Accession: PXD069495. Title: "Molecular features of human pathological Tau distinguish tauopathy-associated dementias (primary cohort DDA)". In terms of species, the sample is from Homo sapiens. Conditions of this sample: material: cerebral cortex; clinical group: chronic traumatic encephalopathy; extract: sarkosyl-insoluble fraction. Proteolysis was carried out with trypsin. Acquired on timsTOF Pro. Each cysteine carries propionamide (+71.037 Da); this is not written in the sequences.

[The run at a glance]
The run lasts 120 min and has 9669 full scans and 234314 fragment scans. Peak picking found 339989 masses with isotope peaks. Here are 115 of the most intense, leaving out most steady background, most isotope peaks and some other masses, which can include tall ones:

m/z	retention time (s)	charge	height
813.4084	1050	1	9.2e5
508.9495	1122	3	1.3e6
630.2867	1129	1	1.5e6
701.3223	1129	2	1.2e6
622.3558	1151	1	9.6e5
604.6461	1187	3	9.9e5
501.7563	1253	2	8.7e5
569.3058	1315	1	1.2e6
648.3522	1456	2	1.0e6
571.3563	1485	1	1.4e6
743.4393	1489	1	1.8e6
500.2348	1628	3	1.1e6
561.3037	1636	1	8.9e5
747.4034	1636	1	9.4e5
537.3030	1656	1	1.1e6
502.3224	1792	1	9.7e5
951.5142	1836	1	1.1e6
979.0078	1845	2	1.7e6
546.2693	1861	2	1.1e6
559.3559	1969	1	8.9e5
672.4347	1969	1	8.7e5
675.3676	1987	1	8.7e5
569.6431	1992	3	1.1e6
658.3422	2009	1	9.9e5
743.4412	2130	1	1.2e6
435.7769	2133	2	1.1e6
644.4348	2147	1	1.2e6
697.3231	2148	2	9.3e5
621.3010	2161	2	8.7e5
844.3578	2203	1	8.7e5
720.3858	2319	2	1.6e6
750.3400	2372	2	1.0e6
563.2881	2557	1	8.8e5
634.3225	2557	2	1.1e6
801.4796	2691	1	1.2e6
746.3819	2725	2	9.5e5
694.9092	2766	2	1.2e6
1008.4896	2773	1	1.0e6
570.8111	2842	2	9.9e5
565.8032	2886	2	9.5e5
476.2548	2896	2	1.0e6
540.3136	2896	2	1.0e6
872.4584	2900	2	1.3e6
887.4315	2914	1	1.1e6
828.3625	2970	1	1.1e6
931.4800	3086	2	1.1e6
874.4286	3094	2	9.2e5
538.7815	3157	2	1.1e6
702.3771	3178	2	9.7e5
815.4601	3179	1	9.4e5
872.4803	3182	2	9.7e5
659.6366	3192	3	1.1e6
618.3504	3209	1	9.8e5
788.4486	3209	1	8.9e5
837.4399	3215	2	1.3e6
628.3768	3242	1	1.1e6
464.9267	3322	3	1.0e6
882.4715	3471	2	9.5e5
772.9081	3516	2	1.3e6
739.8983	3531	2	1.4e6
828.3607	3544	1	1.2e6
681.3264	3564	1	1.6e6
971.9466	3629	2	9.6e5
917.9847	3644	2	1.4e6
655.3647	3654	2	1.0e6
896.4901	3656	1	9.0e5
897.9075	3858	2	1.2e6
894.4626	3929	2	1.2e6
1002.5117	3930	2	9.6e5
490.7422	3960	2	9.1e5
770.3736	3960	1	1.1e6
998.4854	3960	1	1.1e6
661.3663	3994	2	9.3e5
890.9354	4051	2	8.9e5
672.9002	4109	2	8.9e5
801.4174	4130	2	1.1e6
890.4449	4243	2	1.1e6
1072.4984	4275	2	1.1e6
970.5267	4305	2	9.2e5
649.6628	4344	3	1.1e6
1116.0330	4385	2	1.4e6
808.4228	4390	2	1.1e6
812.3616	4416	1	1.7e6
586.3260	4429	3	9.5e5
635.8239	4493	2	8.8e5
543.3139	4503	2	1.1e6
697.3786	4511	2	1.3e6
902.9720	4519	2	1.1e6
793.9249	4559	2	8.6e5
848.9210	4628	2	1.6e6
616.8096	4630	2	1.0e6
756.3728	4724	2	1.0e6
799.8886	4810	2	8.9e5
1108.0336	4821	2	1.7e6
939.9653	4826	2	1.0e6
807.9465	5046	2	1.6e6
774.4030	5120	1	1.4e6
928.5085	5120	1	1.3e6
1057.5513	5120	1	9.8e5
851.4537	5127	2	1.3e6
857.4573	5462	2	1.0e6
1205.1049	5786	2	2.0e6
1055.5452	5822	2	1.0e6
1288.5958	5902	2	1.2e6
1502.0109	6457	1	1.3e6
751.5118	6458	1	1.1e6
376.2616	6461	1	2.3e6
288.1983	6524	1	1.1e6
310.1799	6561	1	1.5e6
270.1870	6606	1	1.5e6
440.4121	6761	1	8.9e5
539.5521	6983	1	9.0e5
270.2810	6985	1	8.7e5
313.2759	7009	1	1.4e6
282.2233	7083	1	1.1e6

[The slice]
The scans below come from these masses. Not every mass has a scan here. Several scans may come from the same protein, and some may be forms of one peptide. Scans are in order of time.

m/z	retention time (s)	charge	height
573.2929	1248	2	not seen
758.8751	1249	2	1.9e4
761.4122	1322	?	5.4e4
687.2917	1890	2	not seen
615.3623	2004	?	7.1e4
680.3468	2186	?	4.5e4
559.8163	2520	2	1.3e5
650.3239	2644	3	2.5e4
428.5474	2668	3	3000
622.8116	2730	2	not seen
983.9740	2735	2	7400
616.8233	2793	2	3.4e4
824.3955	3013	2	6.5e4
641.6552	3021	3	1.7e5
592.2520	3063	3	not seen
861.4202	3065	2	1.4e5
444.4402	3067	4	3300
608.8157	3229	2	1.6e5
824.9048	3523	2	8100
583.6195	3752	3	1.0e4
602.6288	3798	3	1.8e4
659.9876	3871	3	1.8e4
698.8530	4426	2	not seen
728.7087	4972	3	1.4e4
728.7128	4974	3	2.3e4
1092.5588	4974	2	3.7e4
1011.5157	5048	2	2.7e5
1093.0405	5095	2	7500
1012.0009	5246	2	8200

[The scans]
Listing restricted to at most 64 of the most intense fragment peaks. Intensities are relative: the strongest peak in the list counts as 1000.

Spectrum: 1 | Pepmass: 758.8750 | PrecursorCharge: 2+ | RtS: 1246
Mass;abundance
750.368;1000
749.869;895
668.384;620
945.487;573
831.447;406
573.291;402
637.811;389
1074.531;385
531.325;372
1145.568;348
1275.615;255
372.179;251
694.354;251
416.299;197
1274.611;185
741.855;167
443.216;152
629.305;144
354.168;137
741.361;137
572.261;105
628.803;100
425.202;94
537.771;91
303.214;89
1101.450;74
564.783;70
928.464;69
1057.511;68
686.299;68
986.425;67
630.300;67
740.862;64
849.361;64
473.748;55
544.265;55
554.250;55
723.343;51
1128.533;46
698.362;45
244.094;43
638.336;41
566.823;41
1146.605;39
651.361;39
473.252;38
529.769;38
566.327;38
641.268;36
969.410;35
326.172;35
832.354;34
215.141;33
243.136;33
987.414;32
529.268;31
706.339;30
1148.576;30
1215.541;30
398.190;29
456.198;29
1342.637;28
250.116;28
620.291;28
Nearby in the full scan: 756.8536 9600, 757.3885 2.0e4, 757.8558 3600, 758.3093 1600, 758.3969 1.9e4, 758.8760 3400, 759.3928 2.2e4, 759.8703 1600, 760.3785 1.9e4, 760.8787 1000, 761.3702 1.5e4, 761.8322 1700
Sequence: ELEAENYHDIKR, probability 99%
Source protein: Spectrin beta chain, non-erythrocytic 1 (SPTBN1, Q01082)
Peak assignments: 215.14 -> a_2 | 243.14 -> b_2 | 244.09 -> internal EN | 303.21 -> y_2 | 354.17 -> b_3-H2O | 372.18 -> b_3 | 416.30 -> y_3 | 425.20 -> b_4-H2O | 443.22 -> b_4 | 473.25 -> y_7^2 | 531.33 -> y_4 | 537.77 -> y_8^2 | 544.27 -> a_5 | 554.25 -> b_5-H2O | 564.78 -> y_9-NH3^2 | 572.26 -> b_5 | 573.29 -> y_9^2 | 628.80 -> y_10-H2O^2 | 629.31 -> y_10-NH3^2 | 637.81 -> y_10^2 | 651.36 -> y_5-NH3 | 668.38 -> y_5 | 686.30 -> b_6 | 694.35 -> y_11^2 | 749.87 -> precursor-H2O^2 | 750.37 -> precursor-NH3^2 | 831.45 -> y_6 | 849.36 -> b_7 | 928.46 -> y_7-NH3 | 945.49 -> y_7 | 969.41 -> b_8-NH3 | 986.43 -> b_8 | 1057.51 -> y_8-NH3 | 1074.53 -> y_8 | 1101.45 -> b_9 | 1128.53 -> y_9-NH3 | 1145.57 -> y_9 | 1274.61 -> y_10 | 1275.62 -> y_10 isotope | 1342.64 -> b_11

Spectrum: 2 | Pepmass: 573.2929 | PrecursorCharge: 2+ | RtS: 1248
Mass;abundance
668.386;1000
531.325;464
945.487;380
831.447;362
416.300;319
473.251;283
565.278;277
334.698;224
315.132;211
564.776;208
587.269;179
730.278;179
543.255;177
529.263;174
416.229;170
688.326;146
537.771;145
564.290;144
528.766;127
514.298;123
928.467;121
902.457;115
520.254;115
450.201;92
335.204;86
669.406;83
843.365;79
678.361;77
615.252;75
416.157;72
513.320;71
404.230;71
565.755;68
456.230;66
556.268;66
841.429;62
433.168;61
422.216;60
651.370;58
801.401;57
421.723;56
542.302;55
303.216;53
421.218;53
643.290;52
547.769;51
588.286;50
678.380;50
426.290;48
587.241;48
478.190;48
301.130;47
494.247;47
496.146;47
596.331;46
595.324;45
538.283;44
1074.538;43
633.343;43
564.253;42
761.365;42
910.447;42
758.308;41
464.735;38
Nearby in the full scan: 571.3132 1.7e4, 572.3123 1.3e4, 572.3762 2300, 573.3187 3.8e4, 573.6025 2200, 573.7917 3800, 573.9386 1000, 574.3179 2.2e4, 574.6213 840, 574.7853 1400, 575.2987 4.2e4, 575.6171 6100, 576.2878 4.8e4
Compared with scan 1, this peptide measures about 371.16 Da lighter. Shared peaks include that scan's y_3, y_4, y_5, y_6, y_7, y_7^2, y_8 and y_8^2. Moved by the same mass: scan 1's b_6 to 315.13 (b_3 here), b_7 to 478.19 (b_4 here), b_8 to 615.25 (b_5 here), b_9 to 730.28 (b_6 here).
Sequence: AENYHDIKR, probability 99%
Source protein: Spectrin beta chain, non-erythrocytic 1 (SPTBN1, Q01082)
Peak assignments: 301.13 -> internal YH | 303.22 -> y_2 | 315.13 -> b_3 | 334.70 -> y_5^2 | 416.16 -> internal YHD | 416.23 -> y_6^2 | 416.30 -> y_3 | 450.20 -> a_4 | 464.74 -> y_7-NH3^2 | 473.25 -> y_7^2 | 478.19 -> b_4 | 513.32 -> y_4-H2O | 514.30 -> y_4-NH3 | 528.77 -> y_8-H2O^2 | 529.26 -> y_8-NH3^2 | 531.33 -> y_4 | 537.77 -> y_8^2 | 564.29 -> precursor-H2O^2 | 564.78 -> precursor-NH3^2 | 565.28 -> precursor-NH3^2 isotope | 615.25 -> b_5 | 651.37 -> y_5-NH3 | 668.39 -> y_5 | 730.28 -> b_6 | 831.45 -> y_6 | 843.37 -> b_7 | 928.47 -> y_7-NH3 | 945.49 -> y_7 | 1074.54 -> y_8

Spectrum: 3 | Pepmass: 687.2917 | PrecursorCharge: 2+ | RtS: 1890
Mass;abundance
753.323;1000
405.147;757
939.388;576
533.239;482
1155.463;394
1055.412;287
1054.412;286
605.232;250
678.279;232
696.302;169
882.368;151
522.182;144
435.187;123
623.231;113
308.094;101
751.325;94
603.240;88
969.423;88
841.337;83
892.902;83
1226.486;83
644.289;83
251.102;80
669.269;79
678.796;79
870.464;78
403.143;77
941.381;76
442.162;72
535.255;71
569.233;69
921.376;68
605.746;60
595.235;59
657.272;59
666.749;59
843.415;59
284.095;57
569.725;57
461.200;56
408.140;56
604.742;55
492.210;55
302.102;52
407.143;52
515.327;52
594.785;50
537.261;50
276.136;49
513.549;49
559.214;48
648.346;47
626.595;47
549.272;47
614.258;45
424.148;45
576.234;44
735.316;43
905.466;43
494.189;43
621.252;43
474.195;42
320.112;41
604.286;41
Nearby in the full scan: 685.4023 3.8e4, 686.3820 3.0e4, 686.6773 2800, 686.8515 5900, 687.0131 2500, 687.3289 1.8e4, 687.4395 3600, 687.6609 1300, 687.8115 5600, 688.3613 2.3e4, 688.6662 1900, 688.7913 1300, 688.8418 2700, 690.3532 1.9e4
Sequence: FATDGEGYKPCD, probability 99%
Source protein: Spectrin beta chain, non-erythrocytic 1 (SPTBN1, Q01082)
Peak assignments: 308.09 -> y_2 | 403.14 -> internal TDGE | 405.15 -> y_3 | 435.19 -> b_4 | 474.20 -> b_5-H2O | 492.21 -> b_5 | 533.24 -> y_4 | 569.23 -> y_10-H2O^2 | 569.73 -> y_10-NH3^2 | 603.24 -> b_6-H2O | 604.74 -> y_11-H2O^2 | 621.25 -> b_6 | 678.28 -> b_7 | 696.30 -> y_5 | 735.32 -> y_6-H2O | 753.32 -> y_6 | 841.34 -> b_8 | 882.37 -> y_7 | 921.38 -> y_8-H2O | 939.39 -> y_8 | 969.42 -> b_9 | 1054.41 -> y_9 | 1055.41 -> y_9 isotope | 1155.46 -> y_10

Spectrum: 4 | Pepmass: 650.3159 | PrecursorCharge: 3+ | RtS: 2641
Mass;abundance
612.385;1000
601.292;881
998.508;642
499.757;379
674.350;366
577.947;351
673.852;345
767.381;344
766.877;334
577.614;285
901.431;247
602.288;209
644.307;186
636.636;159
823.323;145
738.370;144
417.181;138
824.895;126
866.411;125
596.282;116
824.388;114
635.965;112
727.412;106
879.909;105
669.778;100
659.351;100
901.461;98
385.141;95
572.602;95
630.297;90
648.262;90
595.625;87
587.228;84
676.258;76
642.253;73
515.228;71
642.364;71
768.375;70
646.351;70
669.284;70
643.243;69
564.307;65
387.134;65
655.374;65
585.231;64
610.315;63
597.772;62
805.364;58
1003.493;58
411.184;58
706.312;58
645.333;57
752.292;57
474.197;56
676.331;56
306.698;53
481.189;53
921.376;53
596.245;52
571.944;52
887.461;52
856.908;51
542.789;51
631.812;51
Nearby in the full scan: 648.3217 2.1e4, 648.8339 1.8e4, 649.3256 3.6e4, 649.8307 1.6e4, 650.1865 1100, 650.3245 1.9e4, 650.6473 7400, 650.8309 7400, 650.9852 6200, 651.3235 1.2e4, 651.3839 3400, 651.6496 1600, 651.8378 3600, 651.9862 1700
Sequence: FAT(-18.01)DGEGYKPCDPQVIR, probability 75% / FATD(-18.01)GEGYKPCDPQVIR, probability 10%
Positional isomers that this scan does not fully resolve.
Source protein: Spectrin beta chain, non-erythrocytic 1 (SPTBN1, Q01082)
Peak assignments, assuming the first: 306.70 -> y_5^2 | 387.13 -> internal PCD | 417.18 -> b_4 | 474.20 -> b_5 | 499.76 -> y_8^2 | 515.23 -> internal KPCD | 577.61 -> y_15^3 | 577.95 -> y_15^3 isotope | 585.23 -> b_6-H2O | 601.29 -> y_16^3 | 612.39 -> y_5 | 642.25 -> b_7-H2O | 644.31 -> precursor-H2O^3 | 645.33 -> y_10^2 | 669.28 -> b_12^2 | 673.85 -> y_11^2 | 674.35 -> y_11^2 isotope | 727.41 -> y_6 | 738.37 -> y_12^2 | 766.88 -> y_13^2 | 767.38 -> y_13^2 isotope | 823.32 -> b_8 | 824.39 -> y_14^2 | 824.90 -> y_14^2 isotope | 856.91 -> y_15-H2O^2 | 901.43 -> y_16^2 | 901.46 -> y_7 | 998.51 -> y_8

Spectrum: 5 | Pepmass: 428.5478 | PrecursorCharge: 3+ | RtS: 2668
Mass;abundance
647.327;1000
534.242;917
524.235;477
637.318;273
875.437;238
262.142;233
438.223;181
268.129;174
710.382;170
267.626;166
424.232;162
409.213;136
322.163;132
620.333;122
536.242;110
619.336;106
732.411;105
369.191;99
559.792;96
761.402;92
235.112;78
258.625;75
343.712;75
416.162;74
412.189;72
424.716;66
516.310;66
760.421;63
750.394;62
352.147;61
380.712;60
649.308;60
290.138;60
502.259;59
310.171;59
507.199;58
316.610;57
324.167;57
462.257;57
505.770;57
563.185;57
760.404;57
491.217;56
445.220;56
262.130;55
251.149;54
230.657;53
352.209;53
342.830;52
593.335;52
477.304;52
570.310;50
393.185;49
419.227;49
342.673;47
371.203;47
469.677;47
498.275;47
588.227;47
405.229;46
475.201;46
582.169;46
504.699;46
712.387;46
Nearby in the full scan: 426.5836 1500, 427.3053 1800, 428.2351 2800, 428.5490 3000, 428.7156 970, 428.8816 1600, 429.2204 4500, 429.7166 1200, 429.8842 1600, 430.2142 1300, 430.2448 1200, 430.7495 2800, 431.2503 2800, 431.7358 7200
Sequence: (+27.99)-HRPDLIDFDK, probability 85%
Source protein: Spectrin beta chain, non-erythrocytic 1 (SPTBN1, Q01082) (or a close relative)
Peak assignments: 262.14 -> y_2 | 267.63 -> b_4^2 | 322.16 -> b_2 | 324.17 -> b_5^2 | 369.19 -> internal RPD | 380.71 -> b_6^2 | 409.21 -> y_3 | 438.22 -> b_7^2 | 491.22 -> internal IDFD | 507.20 -> y_4-NH3 | 524.24 -> y_4 | 534.24 -> b_4 | 559.79 -> y_9^2 | 619.34 -> a_5 | 637.32 -> y_5 | 647.33 -> b_5 | 732.41 -> a_6 | 750.39 -> y_6 | 760.40 -> b_6 | 875.44 -> b_7

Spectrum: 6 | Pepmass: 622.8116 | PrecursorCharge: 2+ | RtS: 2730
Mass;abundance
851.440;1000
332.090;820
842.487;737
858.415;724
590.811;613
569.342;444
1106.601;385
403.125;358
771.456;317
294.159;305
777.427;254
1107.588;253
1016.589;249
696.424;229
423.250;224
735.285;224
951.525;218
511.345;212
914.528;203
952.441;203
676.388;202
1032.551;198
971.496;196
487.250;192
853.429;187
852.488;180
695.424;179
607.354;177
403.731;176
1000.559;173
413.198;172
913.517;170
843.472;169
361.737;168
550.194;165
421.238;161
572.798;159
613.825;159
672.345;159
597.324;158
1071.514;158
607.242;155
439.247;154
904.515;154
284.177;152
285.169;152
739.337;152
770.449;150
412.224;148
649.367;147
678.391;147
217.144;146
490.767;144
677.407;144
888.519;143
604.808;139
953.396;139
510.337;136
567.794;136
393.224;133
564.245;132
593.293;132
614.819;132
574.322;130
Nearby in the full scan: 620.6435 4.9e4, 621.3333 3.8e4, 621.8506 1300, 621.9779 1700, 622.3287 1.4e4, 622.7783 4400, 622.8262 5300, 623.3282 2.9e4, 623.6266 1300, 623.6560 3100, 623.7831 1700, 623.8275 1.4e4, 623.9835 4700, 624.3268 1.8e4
Sequence: (+27.99)-DGMAFNALIHK, probability 85%
Source protein: Spectrin beta chain, non-erythrocytic 1 (SPTBN1, Q01082)
Peak assignments: 284.18 -> y_2 | 332.09 -> b_3 | 403.13 -> b_4 | 510.34 -> y_4 | 550.19 -> b_5 | 678.39 -> y_6-NH3 | 695.42 -> y_6 | 735.29 -> b_7 | 842.49 -> y_7 | 913.52 -> y_8

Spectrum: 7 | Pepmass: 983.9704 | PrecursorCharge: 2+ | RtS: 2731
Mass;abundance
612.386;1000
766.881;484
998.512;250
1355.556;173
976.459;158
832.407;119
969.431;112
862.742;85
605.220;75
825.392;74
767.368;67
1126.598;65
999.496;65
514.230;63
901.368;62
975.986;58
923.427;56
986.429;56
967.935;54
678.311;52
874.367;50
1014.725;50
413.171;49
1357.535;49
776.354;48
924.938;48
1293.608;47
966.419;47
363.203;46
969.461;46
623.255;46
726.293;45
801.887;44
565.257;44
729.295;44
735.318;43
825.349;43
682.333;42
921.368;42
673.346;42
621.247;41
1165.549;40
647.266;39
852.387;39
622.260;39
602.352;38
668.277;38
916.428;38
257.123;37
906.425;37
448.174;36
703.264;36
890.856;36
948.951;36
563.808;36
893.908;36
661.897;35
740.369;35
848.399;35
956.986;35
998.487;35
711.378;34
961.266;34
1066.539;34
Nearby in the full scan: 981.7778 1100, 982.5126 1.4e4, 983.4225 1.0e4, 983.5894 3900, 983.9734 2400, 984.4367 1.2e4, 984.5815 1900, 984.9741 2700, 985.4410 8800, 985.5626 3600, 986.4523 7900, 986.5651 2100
Relative to scan 3, the neutral mass is about 593.36 Da heavier. The peaks in common include that scan's b_6 and b_9. Moved by the same mass: that scan's y_3 to 998.51 (y_8 here), y_4 to 1126.60 (y_9 here).
Sequence: FATDGEGYKPCDPQVIR, probability 90%
Source protein: Spectrin beta chain, non-erythrocytic 1 (SPTBN1, Q01082)
Peak assignments: 563.81 -> y_9^2 | 612.39 -> y_5 | 621.25 -> b_6 | 766.88 -> y_13^2 | 969.43 -> b_9 | 998.51 -> y_8 | 1126.60 -> y_9 | 1355.56 -> b_12

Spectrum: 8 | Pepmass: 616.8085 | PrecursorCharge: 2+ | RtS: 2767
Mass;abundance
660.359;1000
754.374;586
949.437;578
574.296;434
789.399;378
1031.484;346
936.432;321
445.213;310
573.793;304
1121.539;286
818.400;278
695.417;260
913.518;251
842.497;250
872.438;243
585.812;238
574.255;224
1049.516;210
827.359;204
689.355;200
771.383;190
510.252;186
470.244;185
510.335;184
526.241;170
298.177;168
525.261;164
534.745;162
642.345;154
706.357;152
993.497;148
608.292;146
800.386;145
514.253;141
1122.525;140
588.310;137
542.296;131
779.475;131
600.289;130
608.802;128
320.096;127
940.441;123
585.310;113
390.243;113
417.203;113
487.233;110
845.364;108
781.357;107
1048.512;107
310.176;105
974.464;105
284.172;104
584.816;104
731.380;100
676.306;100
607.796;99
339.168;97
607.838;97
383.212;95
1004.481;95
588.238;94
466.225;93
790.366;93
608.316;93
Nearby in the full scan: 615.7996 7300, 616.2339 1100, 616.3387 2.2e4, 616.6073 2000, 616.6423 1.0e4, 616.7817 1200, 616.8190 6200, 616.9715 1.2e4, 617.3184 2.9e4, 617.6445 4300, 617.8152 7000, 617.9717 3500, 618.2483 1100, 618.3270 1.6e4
Relative to scan 6, the neutral mass is about 12.01 Da lighter. Shared peaks include scan 6's y_2, y_4, y_6, y_7 and y_8.
Sequence: DGM(+15.99)AFNALIHK, probability 99%
Source protein: Spectrin beta chain, non-erythrocytic 1 (SPTBN1, Q01082)
Peak assignments: 284.17 -> y_2 | 320.10 -> b_3 | 510.34 -> y_4 | 534.75 -> b_10-H2O^2 | 588.24 -> b_6-CH4SO | 607.80 -> precursor-H2O^2 | 608.29 -> precursor-NH3^2 | 695.42 -> y_6 | 842.50 -> y_7 | 913.52 -> y_8 | 949.44 -> b_9

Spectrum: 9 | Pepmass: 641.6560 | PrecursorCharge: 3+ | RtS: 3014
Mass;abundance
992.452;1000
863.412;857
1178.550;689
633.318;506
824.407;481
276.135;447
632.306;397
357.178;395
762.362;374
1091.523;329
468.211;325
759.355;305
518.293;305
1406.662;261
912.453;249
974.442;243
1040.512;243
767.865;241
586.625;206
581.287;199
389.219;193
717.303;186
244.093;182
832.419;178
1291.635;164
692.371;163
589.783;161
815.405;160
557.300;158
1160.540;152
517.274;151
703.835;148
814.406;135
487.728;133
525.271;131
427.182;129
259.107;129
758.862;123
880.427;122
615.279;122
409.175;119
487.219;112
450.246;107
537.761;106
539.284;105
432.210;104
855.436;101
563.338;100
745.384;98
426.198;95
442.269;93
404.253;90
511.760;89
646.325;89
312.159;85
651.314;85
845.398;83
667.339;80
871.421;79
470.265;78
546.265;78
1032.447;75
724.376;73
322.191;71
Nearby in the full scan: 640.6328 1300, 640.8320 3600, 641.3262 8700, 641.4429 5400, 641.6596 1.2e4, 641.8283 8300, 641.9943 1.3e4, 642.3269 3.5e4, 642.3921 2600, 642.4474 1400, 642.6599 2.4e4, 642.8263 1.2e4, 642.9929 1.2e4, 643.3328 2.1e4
Sequence: FQIQDISVETEDNKEK, probability 99%
Source protein: Spectrin beta chain, non-erythrocytic 1 (SPTBN1, Q01082) (or a close relative)
Peak assignments: 244.09 -> internal QD | 259.11 -> b_2-NH3 | 276.14 -> b_2 | 357.18 -> internal IQD | 389.22 -> b_3 | 404.25 -> y_3 | 432.21 -> y_7^2 | 487.73 -> y_8-H2O^2 | 517.27 -> b_4 | 518.29 -> y_4 | 546.27 -> y_9^2 | 589.78 -> y_10^2 | 615.28 -> b_5-NH3 | 632.31 -> b_5 | 633.32 -> y_5 | 646.33 -> y_11^2 | 703.84 -> y_12^2 | 745.38 -> b_6 | 758.86 -> y_13-H2O^2 | 759.36 -> y_13-NH3^2 | 762.36 -> y_6 | 767.87 -> y_13^2 | 814.41 -> b_7-H2O | 824.41 -> b_14^2 | 832.42 -> b_7 | 845.40 -> y_7-H2O | 863.41 -> y_7 | 974.44 -> y_8-H2O | 992.45 -> y_8 | 1091.52 -> y_9 | 1160.54 -> y_10-H2O | 1178.55 -> y_10 | 1291.64 -> y_11 | 1406.66 -> y_12
Probably co-isolated: LEQGYELQFR [z=2] - 450.25 -> y_3 | 692.37 -> y_5 | 855.44 -> y_6 | 912.45 -> y_7 | 1040.51 -> y_8

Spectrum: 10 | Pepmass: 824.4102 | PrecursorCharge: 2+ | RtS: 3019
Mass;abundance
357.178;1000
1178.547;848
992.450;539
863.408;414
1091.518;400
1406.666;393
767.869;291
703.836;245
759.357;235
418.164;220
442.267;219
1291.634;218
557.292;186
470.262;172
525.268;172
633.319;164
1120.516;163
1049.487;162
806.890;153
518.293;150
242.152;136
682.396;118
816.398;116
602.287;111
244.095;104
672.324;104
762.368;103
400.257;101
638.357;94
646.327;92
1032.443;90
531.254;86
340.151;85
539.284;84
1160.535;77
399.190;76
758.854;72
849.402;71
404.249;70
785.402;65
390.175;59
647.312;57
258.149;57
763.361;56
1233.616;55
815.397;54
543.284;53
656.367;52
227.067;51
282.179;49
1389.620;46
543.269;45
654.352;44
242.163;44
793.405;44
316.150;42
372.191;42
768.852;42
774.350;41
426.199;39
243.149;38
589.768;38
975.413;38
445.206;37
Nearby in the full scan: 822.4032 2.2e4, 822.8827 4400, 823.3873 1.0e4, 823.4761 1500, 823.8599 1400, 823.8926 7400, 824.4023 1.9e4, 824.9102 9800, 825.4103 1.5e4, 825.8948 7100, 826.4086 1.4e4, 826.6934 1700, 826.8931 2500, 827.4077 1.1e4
Relative to scan 9, this peptide measures about 275.14 Da lighter. Shared peaks include that scan's y_8, y_9, y_10, y_11, y_11^2, y_12, y_12^2 and y_13^2. Moved by the same mass: that scan's b_7 to 557.29 (b_5 here).
Sequence: IQDISVETEDNKEK, probability 99%
Source protein: Spectrin beta chain, non-erythrocytic 1 (SPTBN1, Q01082) (or a close relative)
Peak assignments: 242.15 -> b_2 | 244.10 -> internal QD | 258.15 -> y_2-H2O | 316.15 -> internal DIS | 340.15 -> b_3-NH3 | 357.18 -> b_3 | 404.25 -> y_3 | 442.27 -> a_4 | 470.26 -> b_4 | 518.29 -> y_4 | 539.28 -> b_5-H2O | 557.29 -> b_5 | 633.32 -> y_5 | 638.36 -> b_6-H2O | 646.33 -> y_11^2 | 656.37 -> b_6 | 703.84 -> y_12^2 | 758.85 -> y_13-H2O^2 | 759.36 -> y_13-NH3^2 | 762.37 -> y_6 | 767.87 -> y_13^2 | 785.40 -> b_7 | 815.40 -> precursor-H2O^2 | 863.41 -> y_7 | 975.41 -> y_8-NH3 | 992.45 -> y_8 | 1091.52 -> y_9 | 1160.54 -> y_10-H2O | 1178.55 -> y_10 | 1291.63 -> y_11 | 1389.62 -> y_12-NH3 | 1406.67 -> y_12

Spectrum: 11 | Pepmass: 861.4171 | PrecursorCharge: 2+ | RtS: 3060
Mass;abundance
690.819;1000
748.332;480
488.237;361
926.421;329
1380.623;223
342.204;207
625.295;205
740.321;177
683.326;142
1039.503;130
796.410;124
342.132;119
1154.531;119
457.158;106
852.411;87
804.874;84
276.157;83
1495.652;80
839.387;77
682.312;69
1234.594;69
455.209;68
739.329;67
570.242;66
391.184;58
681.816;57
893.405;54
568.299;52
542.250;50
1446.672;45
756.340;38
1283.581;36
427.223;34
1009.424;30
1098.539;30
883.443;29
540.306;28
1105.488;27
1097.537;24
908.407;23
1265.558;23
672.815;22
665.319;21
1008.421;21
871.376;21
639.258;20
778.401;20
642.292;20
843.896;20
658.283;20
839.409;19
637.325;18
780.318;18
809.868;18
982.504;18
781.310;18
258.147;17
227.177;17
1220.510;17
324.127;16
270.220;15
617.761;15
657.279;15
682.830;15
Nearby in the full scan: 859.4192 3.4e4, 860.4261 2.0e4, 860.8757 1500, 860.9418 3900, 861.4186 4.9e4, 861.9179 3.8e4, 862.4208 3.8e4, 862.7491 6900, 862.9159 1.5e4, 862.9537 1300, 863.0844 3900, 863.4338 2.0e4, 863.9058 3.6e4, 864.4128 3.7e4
Sequence: LLDPEDISVDHPDEK, probability 99%
Source protein: Spectrin beta chain, non-erythrocytic 1 (SPTBN1, Q01082)
Peak assignments: 227.18 -> b_2 | 258.15 -> y_2-H2O | 276.16 -> y_2 | 342.13 -> internal DPE | 342.20 -> b_3 | 391.18 -> y_3 | 457.16 -> internal DPED | 488.24 -> y_4 | 540.31 -> a_5 | 542.25 -> internal PEDIS | 568.30 -> b_5 | 625.30 -> y_5 | 642.29 -> y_11^2 | 665.32 -> b_6-H2O | 681.82 -> y_12-H2O^2 | 682.31 -> y_12-NH3^2 | 683.33 -> b_6 | 690.82 -> y_12^2 | 739.33 -> y_13-H2O^2 | 740.32 -> y_6 | 748.33 -> y_13^2 | 778.40 -> b_7-H2O | 796.41 -> b_7 | 804.87 -> y_14^2 | 839.39 -> y_7 | 852.41 -> precursor-H2O^2 | 883.44 -> b_8 | 908.41 -> y_8-H2O | 926.42 -> y_8 | 982.50 -> b_9 | 1039.50 -> y_9 | 1097.54 -> b_10 | 1098.54 -> b_10 isotope | 1154.53 -> y_10 | 1234.59 -> b_11 | 1265.56 -> y_11-H2O | 1283.58 -> y_11 | 1380.62 -> y_12 | 1446.67 -> b_13 | 1495.65 -> y_13

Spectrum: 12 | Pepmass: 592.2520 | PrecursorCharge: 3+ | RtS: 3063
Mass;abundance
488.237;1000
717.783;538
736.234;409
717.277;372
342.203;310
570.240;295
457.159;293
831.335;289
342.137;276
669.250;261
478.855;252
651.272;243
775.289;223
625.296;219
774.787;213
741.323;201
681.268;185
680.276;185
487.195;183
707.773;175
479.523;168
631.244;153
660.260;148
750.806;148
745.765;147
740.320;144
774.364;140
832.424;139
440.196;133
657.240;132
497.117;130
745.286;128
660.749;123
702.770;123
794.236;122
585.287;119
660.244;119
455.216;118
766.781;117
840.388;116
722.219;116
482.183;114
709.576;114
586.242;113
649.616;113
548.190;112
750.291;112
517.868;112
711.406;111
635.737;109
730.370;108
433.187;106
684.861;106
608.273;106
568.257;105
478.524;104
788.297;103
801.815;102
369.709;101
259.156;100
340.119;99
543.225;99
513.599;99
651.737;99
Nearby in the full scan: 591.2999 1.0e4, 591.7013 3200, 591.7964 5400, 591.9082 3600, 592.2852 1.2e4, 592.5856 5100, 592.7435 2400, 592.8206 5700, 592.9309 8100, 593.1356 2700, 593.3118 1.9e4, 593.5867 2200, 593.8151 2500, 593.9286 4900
Compared with scan 11, the neutral mass is about 52.91 Da heavier. The peaks in common include that scan's b_3, y_4, y_5 and y_6. Moved by the same mass, divided by the ion's charge: that scan's b_6 to 736.23, y_12^2 to 717.28, y_13^2 to 774.79, y_14^2 to 831.34.
Sequence: LLDPEDISVDHPDEK with an iron(III) ion in place of three protons (+52.911 Da); the site is not settled, probability 90%
Source protein: Spectrin beta chain, non-erythrocytic 1 (SPTBN1, Q01082)
Peak assignments: 342.20 -> b_3 | 488.24 -> y_4 | 586.24 -> precursor-H2O^3 | 608.27 -> y_5-NH3 | 625.30 -> y_5 | 660.24 -> y_11-NH3^2 | 660.75 -> y_11-NH3^2 isotope | 717.28 -> y_12^2 | 717.78 -> y_12^2 isotope | 736.23 -> b_6 | 740.32 -> y_6 | 750.29 -> b_13^2 | 774.79 -> y_13^2 | 775.29 -> y_13^2 isotope | 831.34 -> y_14^2

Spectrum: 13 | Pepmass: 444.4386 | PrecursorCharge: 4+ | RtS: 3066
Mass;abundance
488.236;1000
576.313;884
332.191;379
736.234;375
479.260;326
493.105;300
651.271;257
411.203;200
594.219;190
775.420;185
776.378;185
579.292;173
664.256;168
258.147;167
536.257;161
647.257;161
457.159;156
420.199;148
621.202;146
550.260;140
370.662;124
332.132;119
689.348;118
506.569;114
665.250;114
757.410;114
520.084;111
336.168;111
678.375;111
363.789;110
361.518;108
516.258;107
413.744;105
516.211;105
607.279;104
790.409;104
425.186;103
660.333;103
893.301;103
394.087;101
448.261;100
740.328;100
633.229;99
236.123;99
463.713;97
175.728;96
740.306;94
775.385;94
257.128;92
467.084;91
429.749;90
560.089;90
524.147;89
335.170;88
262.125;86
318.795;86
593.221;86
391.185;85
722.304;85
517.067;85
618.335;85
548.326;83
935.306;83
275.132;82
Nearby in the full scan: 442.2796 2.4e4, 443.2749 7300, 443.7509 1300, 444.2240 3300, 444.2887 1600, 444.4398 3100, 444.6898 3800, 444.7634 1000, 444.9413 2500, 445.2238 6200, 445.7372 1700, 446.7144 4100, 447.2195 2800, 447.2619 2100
The same neutral mass as scan 12, at another charge and at about the same time. A modification may sit on another residue here, which would move the fragments between the two sites. Recurring here: scan 12's b_6, y_4 and y_6.
Sequence: LLDPEDISVDHPDEK and an iron(III) ion in place of three protons (+52.911 Da), position not fixed by the fragments, probability 90%
Source protein: Spectrin beta chain, non-erythrocytic 1 (SPTBN1, Q01082)
Peak assignments: 258.15 -> y_2-H2O | 370.66 -> y_6^2 | 391.19 -> y_3 | 420.20 -> y_7^2 | 463.71 -> y_8^2 | 488.24 -> y_4 | 607.28 -> y_5-H2O | 621.20 -> b_5 | 722.30 -> y_6-H2O | 736.23 -> b_6 | 740.33 -> y_6

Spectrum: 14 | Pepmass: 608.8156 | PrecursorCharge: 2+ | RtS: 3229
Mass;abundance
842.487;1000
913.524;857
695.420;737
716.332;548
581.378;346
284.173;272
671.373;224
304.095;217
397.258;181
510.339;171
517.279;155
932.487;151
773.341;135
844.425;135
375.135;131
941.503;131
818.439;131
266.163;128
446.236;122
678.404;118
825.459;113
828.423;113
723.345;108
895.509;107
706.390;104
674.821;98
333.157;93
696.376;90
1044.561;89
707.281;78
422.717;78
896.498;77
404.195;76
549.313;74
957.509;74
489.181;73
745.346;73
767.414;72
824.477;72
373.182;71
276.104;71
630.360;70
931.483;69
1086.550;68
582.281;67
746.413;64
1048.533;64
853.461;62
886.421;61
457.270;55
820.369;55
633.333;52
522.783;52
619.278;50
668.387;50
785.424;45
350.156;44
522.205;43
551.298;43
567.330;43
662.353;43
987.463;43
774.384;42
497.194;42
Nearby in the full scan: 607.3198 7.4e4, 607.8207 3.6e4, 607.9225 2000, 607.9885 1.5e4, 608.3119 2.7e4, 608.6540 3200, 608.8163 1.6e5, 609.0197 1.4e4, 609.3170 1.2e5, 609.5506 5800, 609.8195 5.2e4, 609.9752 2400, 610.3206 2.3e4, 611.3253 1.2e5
Compared with scan 8, this peptide measures about 15.99 Da lighter. Recurring here: scan 8's y_2, y_4, y_6, y_7 and y_8.
Sequence: DGMAFNALIHK, probability 99%
Source protein: Spectrin beta chain, non-erythrocytic 1 (SPTBN1, Q01082)
Peak assignments: 266.16 -> y_2-H2O | 276.10 -> a_3 | 284.17 -> y_2 | 304.10 -> b_3 | 333.16 -> internal AFN | 350.16 -> internal MAF | 375.14 -> b_4 | 397.26 -> y_3 | 404.20 -> internal AFNA | 457.27 -> y_8^2 | 510.34 -> y_4 | 522.21 -> b_5 | 522.78 -> y_9^2 | 551.30 -> y_10^2 | 581.38 -> y_5 | 678.40 -> y_6-NH3 | 695.42 -> y_6 | 707.28 -> b_7 | 820.37 -> b_8 | 825.46 -> y_7-NH3 | 842.49 -> y_7 | 896.50 -> y_8-NH3 | 913.52 -> y_8 | 1044.56 -> y_9

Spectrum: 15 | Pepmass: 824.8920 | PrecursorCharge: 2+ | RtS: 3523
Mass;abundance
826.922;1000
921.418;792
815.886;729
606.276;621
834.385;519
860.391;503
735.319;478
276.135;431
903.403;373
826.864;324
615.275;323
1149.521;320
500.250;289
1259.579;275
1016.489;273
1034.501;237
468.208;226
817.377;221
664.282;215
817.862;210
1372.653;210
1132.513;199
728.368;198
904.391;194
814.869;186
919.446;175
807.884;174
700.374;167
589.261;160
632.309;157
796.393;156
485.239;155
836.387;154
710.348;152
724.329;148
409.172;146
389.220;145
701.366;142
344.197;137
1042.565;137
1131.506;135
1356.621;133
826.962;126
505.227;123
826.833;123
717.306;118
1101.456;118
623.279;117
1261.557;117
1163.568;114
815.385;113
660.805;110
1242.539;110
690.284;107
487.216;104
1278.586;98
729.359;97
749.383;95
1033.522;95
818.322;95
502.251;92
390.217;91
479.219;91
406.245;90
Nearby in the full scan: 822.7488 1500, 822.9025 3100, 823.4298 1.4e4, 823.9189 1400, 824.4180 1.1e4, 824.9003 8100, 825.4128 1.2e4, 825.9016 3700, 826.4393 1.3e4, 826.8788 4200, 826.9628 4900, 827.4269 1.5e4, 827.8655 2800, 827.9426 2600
Sequence: FQIQ(-17.03)DISVETEDNK, probability 90%
Source protein: Spectrin beta chain, non-erythrocytic 1 (SPTBN1, Q01082) (or a close relative)
Peak assignments: 276.14 -> b_2 | 389.22 -> b_3 | 468.21 -> internal QIQ(-17.03)D | 487.22 -> y_4-H2O | 500.25 -> b_4 | 505.23 -> y_4 | 606.28 -> y_5 | 615.28 -> b_5 | 710.35 -> b_6-H2O | 717.31 -> y_6-H2O | 728.37 -> b_6 | 735.32 -> y_6 | 815.39 -> b_7 | 815.89 -> precursor-H2O^2 | 834.39 -> y_7 | 903.40 -> y_8-H2O | 904.39 -> y_8-NH3 | 921.42 -> y_8 | 1016.49 -> y_9-H2O | 1034.50 -> y_9 | 1131.51 -> y_10-H2O | 1132.51 -> y_10-NH3 | 1149.52 -> y_10 | 1242.54 -> y_11-H2O | 1356.62 -> y_12-NH3

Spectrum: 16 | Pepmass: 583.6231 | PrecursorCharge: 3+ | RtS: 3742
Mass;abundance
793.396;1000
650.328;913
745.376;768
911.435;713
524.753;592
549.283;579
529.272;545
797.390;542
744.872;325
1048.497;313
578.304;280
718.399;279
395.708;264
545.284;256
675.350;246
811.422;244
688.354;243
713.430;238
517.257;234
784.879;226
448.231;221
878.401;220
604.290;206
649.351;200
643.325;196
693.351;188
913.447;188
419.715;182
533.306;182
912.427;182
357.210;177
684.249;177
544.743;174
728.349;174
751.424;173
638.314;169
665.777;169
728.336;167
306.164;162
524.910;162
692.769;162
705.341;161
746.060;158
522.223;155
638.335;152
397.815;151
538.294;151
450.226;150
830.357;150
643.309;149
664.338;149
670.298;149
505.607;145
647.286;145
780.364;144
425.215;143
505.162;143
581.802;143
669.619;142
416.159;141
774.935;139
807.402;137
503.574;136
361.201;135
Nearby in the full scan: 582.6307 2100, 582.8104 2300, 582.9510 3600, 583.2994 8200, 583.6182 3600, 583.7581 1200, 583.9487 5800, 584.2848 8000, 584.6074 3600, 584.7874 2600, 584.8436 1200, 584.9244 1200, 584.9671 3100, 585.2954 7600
Sequence: YPNVNIHNFTTSWR, probability 99%
Source protein: Spectrin beta chain, non-erythrocytic 1 (SPTBN1, Q01082)
Peak assignments: 361.20 -> y_2 | 419.72 -> b_7^2 | 425.22 -> internal PNVN | 448.23 -> y_3 | 524.75 -> y_8^2 | 529.27 -> y_13^3 | 549.28 -> y_4 | 638.31 -> y_10^2 | 650.33 -> y_5 | 744.87 -> y_12^2 | 780.36 -> y_6-NH3 | 784.88 -> y_13-NH3^2 | 793.40 -> y_13^2 | 797.39 -> y_6 | 911.44 -> y_7 | 1048.50 -> y_8

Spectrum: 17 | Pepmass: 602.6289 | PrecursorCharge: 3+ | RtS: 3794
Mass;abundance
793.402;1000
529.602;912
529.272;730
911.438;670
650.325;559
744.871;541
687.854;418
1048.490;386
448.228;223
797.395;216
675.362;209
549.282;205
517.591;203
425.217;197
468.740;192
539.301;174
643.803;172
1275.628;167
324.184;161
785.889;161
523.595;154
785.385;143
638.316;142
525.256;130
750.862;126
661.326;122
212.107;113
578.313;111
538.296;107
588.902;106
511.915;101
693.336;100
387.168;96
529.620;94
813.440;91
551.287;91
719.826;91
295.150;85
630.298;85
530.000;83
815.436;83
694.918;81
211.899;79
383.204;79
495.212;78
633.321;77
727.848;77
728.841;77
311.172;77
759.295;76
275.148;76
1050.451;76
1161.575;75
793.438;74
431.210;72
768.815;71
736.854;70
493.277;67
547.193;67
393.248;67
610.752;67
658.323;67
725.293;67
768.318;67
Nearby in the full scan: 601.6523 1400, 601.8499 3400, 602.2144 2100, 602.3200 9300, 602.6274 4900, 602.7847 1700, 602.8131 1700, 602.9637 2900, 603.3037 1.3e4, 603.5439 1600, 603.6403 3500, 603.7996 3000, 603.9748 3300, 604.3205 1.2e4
Relative to scan 16, the neutral mass is about 57.02 Da heavier. Shared peaks include scan 16's y_5, y_6, y_7, y_8, y_10^2, y_12^2, y_13^2 and y_13^3.
Sequence: GYPNVNIHNFTTSWR, probability 99%
Source protein: Spectrin beta chain, non-erythrocytic 1 (SPTBN1, Q01082)
Peak assignments: 275.15 -> y_4^2 | 311.17 -> internal PNV | 425.22 -> internal PNVN | 431.21 -> y_3-NH3 | 448.23 -> y_3 | 529.27 -> y_13^3 | 529.60 -> y_13^3 isotope | 538.30 -> internal PNVNI | 549.28 -> y_4 | 638.32 -> y_10^2 | 650.33 -> y_5 | 675.36 -> internal PNVNIH | 687.85 -> y_11^2 | 744.87 -> y_12^2 | 793.40 -> y_13^2 | 797.40 -> y_6 | 911.44 -> y_7 | 1048.49 -> y_8 | 1161.58 -> y_9 | 1275.63 -> y_10

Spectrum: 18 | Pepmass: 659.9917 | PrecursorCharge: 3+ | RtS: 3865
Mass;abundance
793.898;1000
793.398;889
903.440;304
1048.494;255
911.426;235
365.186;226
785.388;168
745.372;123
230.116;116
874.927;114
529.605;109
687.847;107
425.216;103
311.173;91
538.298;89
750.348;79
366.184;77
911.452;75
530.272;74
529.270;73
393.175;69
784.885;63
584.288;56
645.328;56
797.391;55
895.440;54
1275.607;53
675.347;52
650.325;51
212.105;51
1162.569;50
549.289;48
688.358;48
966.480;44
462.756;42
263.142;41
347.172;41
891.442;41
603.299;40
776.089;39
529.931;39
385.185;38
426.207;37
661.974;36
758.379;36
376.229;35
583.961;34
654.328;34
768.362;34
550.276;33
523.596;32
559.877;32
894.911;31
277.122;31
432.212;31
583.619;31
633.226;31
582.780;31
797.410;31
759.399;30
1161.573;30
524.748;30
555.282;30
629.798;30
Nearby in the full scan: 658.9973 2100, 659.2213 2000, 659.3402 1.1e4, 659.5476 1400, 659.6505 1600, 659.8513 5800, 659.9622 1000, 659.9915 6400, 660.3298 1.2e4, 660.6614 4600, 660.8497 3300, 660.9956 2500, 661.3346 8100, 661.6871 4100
Compared with scan 17, this peptide measures about 172.09 Da heavier. Shared peaks include scan 17's y_5, y_6, y_7, y_8, y_9, y_10, y_11^2 and y_13^2.
Sequence: TAGYPNVNIHNFTTSWR, probability 99%
Source protein: Spectrin beta chain, non-erythrocytic 1 (SPTBN1, Q01082)
Peak assignments: 212.11 -> b_3-H2O | 230.12 -> b_3 | 311.17 -> internal PNV | 393.18 -> b_4 | 425.22 -> internal PNVN | 524.75 -> y_8^2 | 538.30 -> internal PNVNI | 582.78 -> b_11-NH3^2 | 583.62 -> y_14^3 | 629.80 -> y_10-NH3^2 | 650.33 -> y_5 | 687.85 -> y_11^2 | 784.89 -> y_13-NH3^2 | 793.40 -> y_13^2 | 793.90 -> y_13^2 isotope | 797.39 -> y_6 | 874.93 -> y_14^2 | 894.91 -> y_15-NH3^2 | 903.44 -> y_15^2 | 911.43 -> y_7 | 1048.49 -> y_8 | 1161.57 -> y_9 | 1275.61 -> y_10

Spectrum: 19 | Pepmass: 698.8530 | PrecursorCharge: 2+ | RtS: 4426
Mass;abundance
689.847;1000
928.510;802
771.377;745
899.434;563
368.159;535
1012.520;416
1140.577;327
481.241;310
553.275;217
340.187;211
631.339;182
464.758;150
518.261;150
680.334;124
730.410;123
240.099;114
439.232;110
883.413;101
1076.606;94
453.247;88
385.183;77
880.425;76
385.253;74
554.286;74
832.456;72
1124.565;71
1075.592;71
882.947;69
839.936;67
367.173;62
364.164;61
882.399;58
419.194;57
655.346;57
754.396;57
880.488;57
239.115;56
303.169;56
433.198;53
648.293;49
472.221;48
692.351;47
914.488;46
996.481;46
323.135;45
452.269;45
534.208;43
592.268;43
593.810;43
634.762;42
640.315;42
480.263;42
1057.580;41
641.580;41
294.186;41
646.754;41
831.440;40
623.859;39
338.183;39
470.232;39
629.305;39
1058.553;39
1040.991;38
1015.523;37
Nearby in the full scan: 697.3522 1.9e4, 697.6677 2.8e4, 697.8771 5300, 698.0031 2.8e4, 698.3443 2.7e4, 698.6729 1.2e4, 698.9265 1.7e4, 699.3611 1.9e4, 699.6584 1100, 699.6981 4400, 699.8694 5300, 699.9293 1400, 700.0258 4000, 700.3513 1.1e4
Sequence: QQQLQAFNTYR, probability 99%
Source protein: Spectrin beta chain, non-erythrocytic 1 (SPTBN1, Q01082)
Peak assignments: 239.12 -> b_2-H2O | 240.10 -> b_2-NH3 | 338.18 -> y_2 | 367.17 -> b_3-H2O | 368.16 -> b_3-NH3 | 385.18 -> b_3 | 439.23 -> y_3 | 480.26 -> b_4-H2O | 481.24 -> b_4-NH3 | 553.28 -> y_4 | 680.33 -> b_6-NH3 | 689.85 -> precursor-H2O^2 | 771.38 -> y_6 | 882.40 -> y_7-NH3 | 899.43 -> y_7 | 1012.52 -> y_8 | 1140.58 -> y_9

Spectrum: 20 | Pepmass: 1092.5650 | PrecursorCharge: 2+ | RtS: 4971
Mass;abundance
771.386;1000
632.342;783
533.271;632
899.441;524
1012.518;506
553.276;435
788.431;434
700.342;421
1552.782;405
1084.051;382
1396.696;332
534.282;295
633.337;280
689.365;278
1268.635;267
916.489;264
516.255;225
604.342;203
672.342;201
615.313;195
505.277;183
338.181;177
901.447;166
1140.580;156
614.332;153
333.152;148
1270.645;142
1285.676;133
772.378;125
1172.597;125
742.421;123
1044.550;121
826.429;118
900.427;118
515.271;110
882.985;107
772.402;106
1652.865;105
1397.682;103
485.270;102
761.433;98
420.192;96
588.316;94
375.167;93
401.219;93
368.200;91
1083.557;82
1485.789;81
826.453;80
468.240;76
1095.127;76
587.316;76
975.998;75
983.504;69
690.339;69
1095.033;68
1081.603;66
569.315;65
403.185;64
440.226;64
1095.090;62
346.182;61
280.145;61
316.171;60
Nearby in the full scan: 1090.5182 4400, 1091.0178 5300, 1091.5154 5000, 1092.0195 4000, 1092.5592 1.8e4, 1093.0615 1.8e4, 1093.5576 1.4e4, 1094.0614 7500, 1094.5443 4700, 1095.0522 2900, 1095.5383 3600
Compared with scan 19, the neutral mass is about 787.42 Da heavier. Shared peaks include scan 19's y_2, y_4, y_6, y_7, y_8 and y_9. Shifted by that mass: that scan's b_3 to 1172.60 (b_11 here).
Sequence: FANSLVGVQQQLQAFNTYR, probability 99%
Source protein: Spectrin beta chain, non-erythrocytic 1 (SPTBN1, Q01082)
Peak assignments: 333.15 -> b_3 | 338.18 -> y_2 | 420.19 -> b_4 | 505.28 -> a_5 | 515.27 -> b_5-H2O | 516.26 -> b_5-NH3 | 533.27 -> b_5 | 553.28 -> y_4 | 604.34 -> a_6 | 614.33 -> b_6-H2O | 615.31 -> b_6-NH3 | 632.34 -> b_6 | 672.34 -> b_7-NH3 | 689.37 -> b_7 | 690.34 -> y_11-NH3^2 | 700.34 -> y_5 | 771.39 -> y_6 | 788.43 -> b_8 | 826.43 -> y_14^2 | 882.99 -> y_15^2 | 899.44 -> y_7 | 916.49 -> b_9 | 983.50 -> y_17^2 | 1012.52 -> y_8 | 1044.55 -> b_10 | 1083.56 -> precursor-H2O^2 | 1084.05 -> precursor-NH3^2 | 1140.58 -> y_9 | 1172.60 -> b_11 | 1268.64 -> y_10 | 1285.68 -> b_12 | 1396.70 -> y_11 | 1552.78 -> y_13

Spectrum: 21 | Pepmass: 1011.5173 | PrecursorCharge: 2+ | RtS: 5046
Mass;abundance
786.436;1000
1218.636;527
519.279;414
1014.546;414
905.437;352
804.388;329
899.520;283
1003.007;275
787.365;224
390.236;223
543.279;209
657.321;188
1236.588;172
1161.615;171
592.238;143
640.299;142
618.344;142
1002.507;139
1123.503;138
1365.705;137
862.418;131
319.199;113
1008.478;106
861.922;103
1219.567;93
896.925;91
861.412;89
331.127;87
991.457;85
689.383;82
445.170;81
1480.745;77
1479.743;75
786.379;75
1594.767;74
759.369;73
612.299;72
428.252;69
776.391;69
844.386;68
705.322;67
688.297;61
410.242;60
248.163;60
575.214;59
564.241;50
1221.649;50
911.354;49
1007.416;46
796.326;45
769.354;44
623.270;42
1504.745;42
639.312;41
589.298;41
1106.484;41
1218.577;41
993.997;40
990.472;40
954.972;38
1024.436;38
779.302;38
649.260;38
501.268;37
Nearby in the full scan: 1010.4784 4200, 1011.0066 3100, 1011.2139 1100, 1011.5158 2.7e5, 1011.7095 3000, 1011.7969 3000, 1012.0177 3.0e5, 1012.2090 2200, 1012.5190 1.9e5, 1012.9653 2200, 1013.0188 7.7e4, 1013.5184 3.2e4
Sequence: LVSQDNFGFDLPAVEAATK, probability 99%
Source protein: Spectrin beta chain, non-erythrocytic 1 (SPTBN1, Q01082)
Peak assignments: 248.16 -> y_2 | 319.20 -> y_3 | 331.13 -> internal SQD | 390.24 -> y_4 | 410.24 -> b_4-H2O | 428.25 -> b_4 | 445.17 -> internal SQDN | 501.27 -> y_5-H2O | 519.28 -> y_5 | 543.28 -> b_5 | 618.34 -> y_6 | 639.31 -> b_6-H2O | 640.30 -> b_6-NH3 | 657.32 -> b_6 | 689.38 -> y_7 | 776.39 -> a_7 | 786.38 -> b_7-H2O | 786.44 -> y_8 | 787.37 -> b_7-NH3 | 804.39 -> b_7 | 844.39 -> b_8-NH3 | 861.41 -> b_8 | 861.92 -> y_16^2 | 862.42 -> y_16^2 isotope | 896.93 -> y_17-NH3^2 | 899.52 -> y_9 | 905.44 -> y_17^2 | 954.97 -> y_18^2 | 990.47 -> b_9-H2O | 991.46 -> b_9-NH3 | 1002.51 -> precursor-H2O^2 | 1003.01 -> precursor-NH3^2 | 1008.48 -> b_9 | 1014.55 -> y_10 | 1106.48 -> b_10-NH3 | 1123.50 -> b_10 | 1161.62 -> y_11 | 1218.58 -> b_11-H2O | 1218.64 -> y_12 | 1219.57 -> b_11-NH3 | 1236.59 -> b_11 | 1365.71 -> y_13 | 1479.74 -> y_14 | 1480.75 -> y_14 isotope | 1594.77 -> y_15

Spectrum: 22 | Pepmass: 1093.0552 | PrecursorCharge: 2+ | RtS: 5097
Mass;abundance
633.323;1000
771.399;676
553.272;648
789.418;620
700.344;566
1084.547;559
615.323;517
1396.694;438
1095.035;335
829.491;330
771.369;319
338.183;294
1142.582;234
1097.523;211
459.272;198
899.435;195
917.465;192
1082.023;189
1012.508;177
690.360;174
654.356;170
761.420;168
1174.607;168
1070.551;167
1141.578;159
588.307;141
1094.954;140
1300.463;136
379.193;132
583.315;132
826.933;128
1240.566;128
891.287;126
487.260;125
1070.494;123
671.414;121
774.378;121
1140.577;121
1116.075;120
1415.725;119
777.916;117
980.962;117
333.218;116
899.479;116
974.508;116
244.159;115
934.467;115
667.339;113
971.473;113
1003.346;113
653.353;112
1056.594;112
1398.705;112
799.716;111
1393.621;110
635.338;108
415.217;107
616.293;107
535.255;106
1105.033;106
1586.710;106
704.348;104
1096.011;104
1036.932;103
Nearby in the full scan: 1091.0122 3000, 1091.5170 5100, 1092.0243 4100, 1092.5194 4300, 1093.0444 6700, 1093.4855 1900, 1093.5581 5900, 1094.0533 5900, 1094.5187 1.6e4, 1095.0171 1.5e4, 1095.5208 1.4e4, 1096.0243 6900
Relative to scan 20, the neutral mass is about 0.98 Da heavier. Shared peaks include scan 20's y_2, y_4, y_5, y_6, y_7, y_8, y_9 and y_11. Moved by the same mass: that scan's b_6 to 633.32, b_8 to 789.42, b_9 to 917.47.
Sequence: FAN(+0.98)SLVGVQQQLQAFNTYR, probability 95%
Source protein: Spectrin beta chain, non-erythrocytic 1 (SPTBN1, Q01082)
Peak assignments: 338.18 -> y_2 | 415.22 -> internal N(+0.98)SLV | 535.26 -> y_4-H2O | 553.27 -> y_4 | 615.32 -> b_6-H2O | 616.29 -> b_6-NH3 | 633.32 -> b_6 | 700.34 -> y_5 | 761.42 -> a_8 | 771.37 -> y_6 | 771.40 -> b_8-H2O | 789.42 -> b_8 | 899.44 -> y_7 | 899.48 -> b_9-H2O | 917.47 -> b_9 | 1012.51 -> y_8 | 1084.55 -> precursor-NH3^2 | 1140.58 -> y_9 | 1141.58 -> y_9 isotope | 1396.69 -> y_11

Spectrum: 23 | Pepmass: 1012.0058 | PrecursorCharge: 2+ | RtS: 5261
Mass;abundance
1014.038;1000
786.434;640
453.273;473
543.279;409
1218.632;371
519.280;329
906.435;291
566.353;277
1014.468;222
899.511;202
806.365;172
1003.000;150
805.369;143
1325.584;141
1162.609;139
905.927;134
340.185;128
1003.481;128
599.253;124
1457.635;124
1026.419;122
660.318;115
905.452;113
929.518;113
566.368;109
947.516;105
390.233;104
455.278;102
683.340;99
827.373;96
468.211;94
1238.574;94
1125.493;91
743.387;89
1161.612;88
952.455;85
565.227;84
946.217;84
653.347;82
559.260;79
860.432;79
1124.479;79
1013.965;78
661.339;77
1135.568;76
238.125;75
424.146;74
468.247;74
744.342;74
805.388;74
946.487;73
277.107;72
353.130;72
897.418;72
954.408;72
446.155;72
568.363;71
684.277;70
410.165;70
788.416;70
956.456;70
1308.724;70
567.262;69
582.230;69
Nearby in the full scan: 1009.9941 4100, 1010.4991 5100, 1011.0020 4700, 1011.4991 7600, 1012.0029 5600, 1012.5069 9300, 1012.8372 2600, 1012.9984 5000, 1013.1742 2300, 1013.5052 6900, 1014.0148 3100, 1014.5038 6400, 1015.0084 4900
Relative to scan 21, this peptide measures about 0.98 Da heavier. The peaks in common include scan 21's b_5, y_4, y_5, y_8, y_9, y_11 and y_12. Moved by the same mass, divided by the ion's charge: scan 21's b_7 to 805.37, b_10 to 1124.48, y_17^2 to 905.93.
Sequence: LVSQDN(+0.98)FGFDLPAVEAATK, probability 75% / LVSQ(+0.98)DNFGFDLPAVEAATK, probability 10%
Positional isomers that this scan does not fully resolve.
Source protein: Spectrin beta chain, non-erythrocytic 1 (SPTBN1, Q01082)
Peak assignments, assuming the first: 390.23 -> y_4 | 468.25 -> internal PAVEA | 519.28 -> y_5 | 543.28 -> b_5 | 786.43 -> y_8 | 805.37 -> b_7 | 897.42 -> y_17-NH3^2 | 899.51 -> y_9 | 905.93 -> y_17^2 | 1003.00 -> precursor-H2O^2 | 1003.48 -> precursor-NH3^2 | 1124.48 -> b_10 | 1161.61 -> y_11 | 1218.63 -> y_12

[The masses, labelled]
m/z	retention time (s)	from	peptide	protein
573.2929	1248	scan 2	AENYHDIKR	SPTBN1
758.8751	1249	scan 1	ELEAENYHDIKR	SPTBN1
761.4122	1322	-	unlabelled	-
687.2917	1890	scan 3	FATDGEGYKPCD	SPTBN1
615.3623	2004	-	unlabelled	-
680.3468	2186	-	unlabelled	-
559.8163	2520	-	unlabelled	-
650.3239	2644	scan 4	FAT(-18.01)DGEGYKPCDPQVIR (site uncertain)	SPTBN1
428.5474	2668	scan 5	(+27.99)-HRPDLIDFDK	SPTBN1 (or a close relative)
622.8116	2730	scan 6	(+27.99)-DGMAFNALIHK	SPTBN1
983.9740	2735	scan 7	FATDGEGYKPCDPQVIR	SPTBN1
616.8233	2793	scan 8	DGM(+15.99)AFNALIHK	SPTBN1
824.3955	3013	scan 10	IQDISVETEDNKEK	SPTBN1 (or a close relative)
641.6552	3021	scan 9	FQIQDISVETEDNKEK	SPTBN1 (or a close relative)
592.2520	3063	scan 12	LLDPEDISVDHPDEK and an iron(III) ion in place of three protons (+52.911 Da), position not fixed by the fragments	SPTBN1
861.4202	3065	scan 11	LLDPEDISVDHPDEK	SPTBN1
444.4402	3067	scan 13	LLDPEDISVDHPDEK plus an iron(III) ion in place of three protons (+52.911 Da), site not determined	SPTBN1
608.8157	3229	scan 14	DGMAFNALIHK	SPTBN1
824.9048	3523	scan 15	FQIQ(-17.03)DISVETEDNK	SPTBN1 (or a close relative)
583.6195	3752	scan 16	YPNVNIHNFTTSWR	SPTBN1
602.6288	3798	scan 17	GYPNVNIHNFTTSWR	SPTBN1
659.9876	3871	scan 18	TAGYPNVNIHNFTTSWR	SPTBN1
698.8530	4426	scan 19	QQQLQAFNTYR	SPTBN1
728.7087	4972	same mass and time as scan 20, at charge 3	FANSLVGVQQQLQAFNTYR	SPTBN1
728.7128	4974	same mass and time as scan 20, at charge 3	FANSLVGVQQQLQAFNTYR	SPTBN1
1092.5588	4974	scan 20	FANSLVGVQQQLQAFNTYR	SPTBN1
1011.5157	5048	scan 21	LVSQDNFGFDLPAVEAATK	SPTBN1
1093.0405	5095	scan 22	FAN(+0.98)SLVGVQQQLQAFNTYR	SPTBN1
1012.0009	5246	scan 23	LVSQDN(+0.98)FGFDLPAVEAATK (site uncertain)	SPTBN1

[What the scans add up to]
- Scans 1, 2, 3, 4, 5, 6, 7, 8, 9, 10, 11, 12, 13, 14, 15, 16, 17, 18, 19, 20, 21, 22 and 23: 16 peptides of Spectrin beta chain, non-erythrocytic 1 (SPTBN1, Q01082). These scans cover residues 157-172, 187-224, 250-264, 330-348, 444-462, 487-498 and 594-610 of its 2364 residues. 4 of the peptides could also come from a close relative.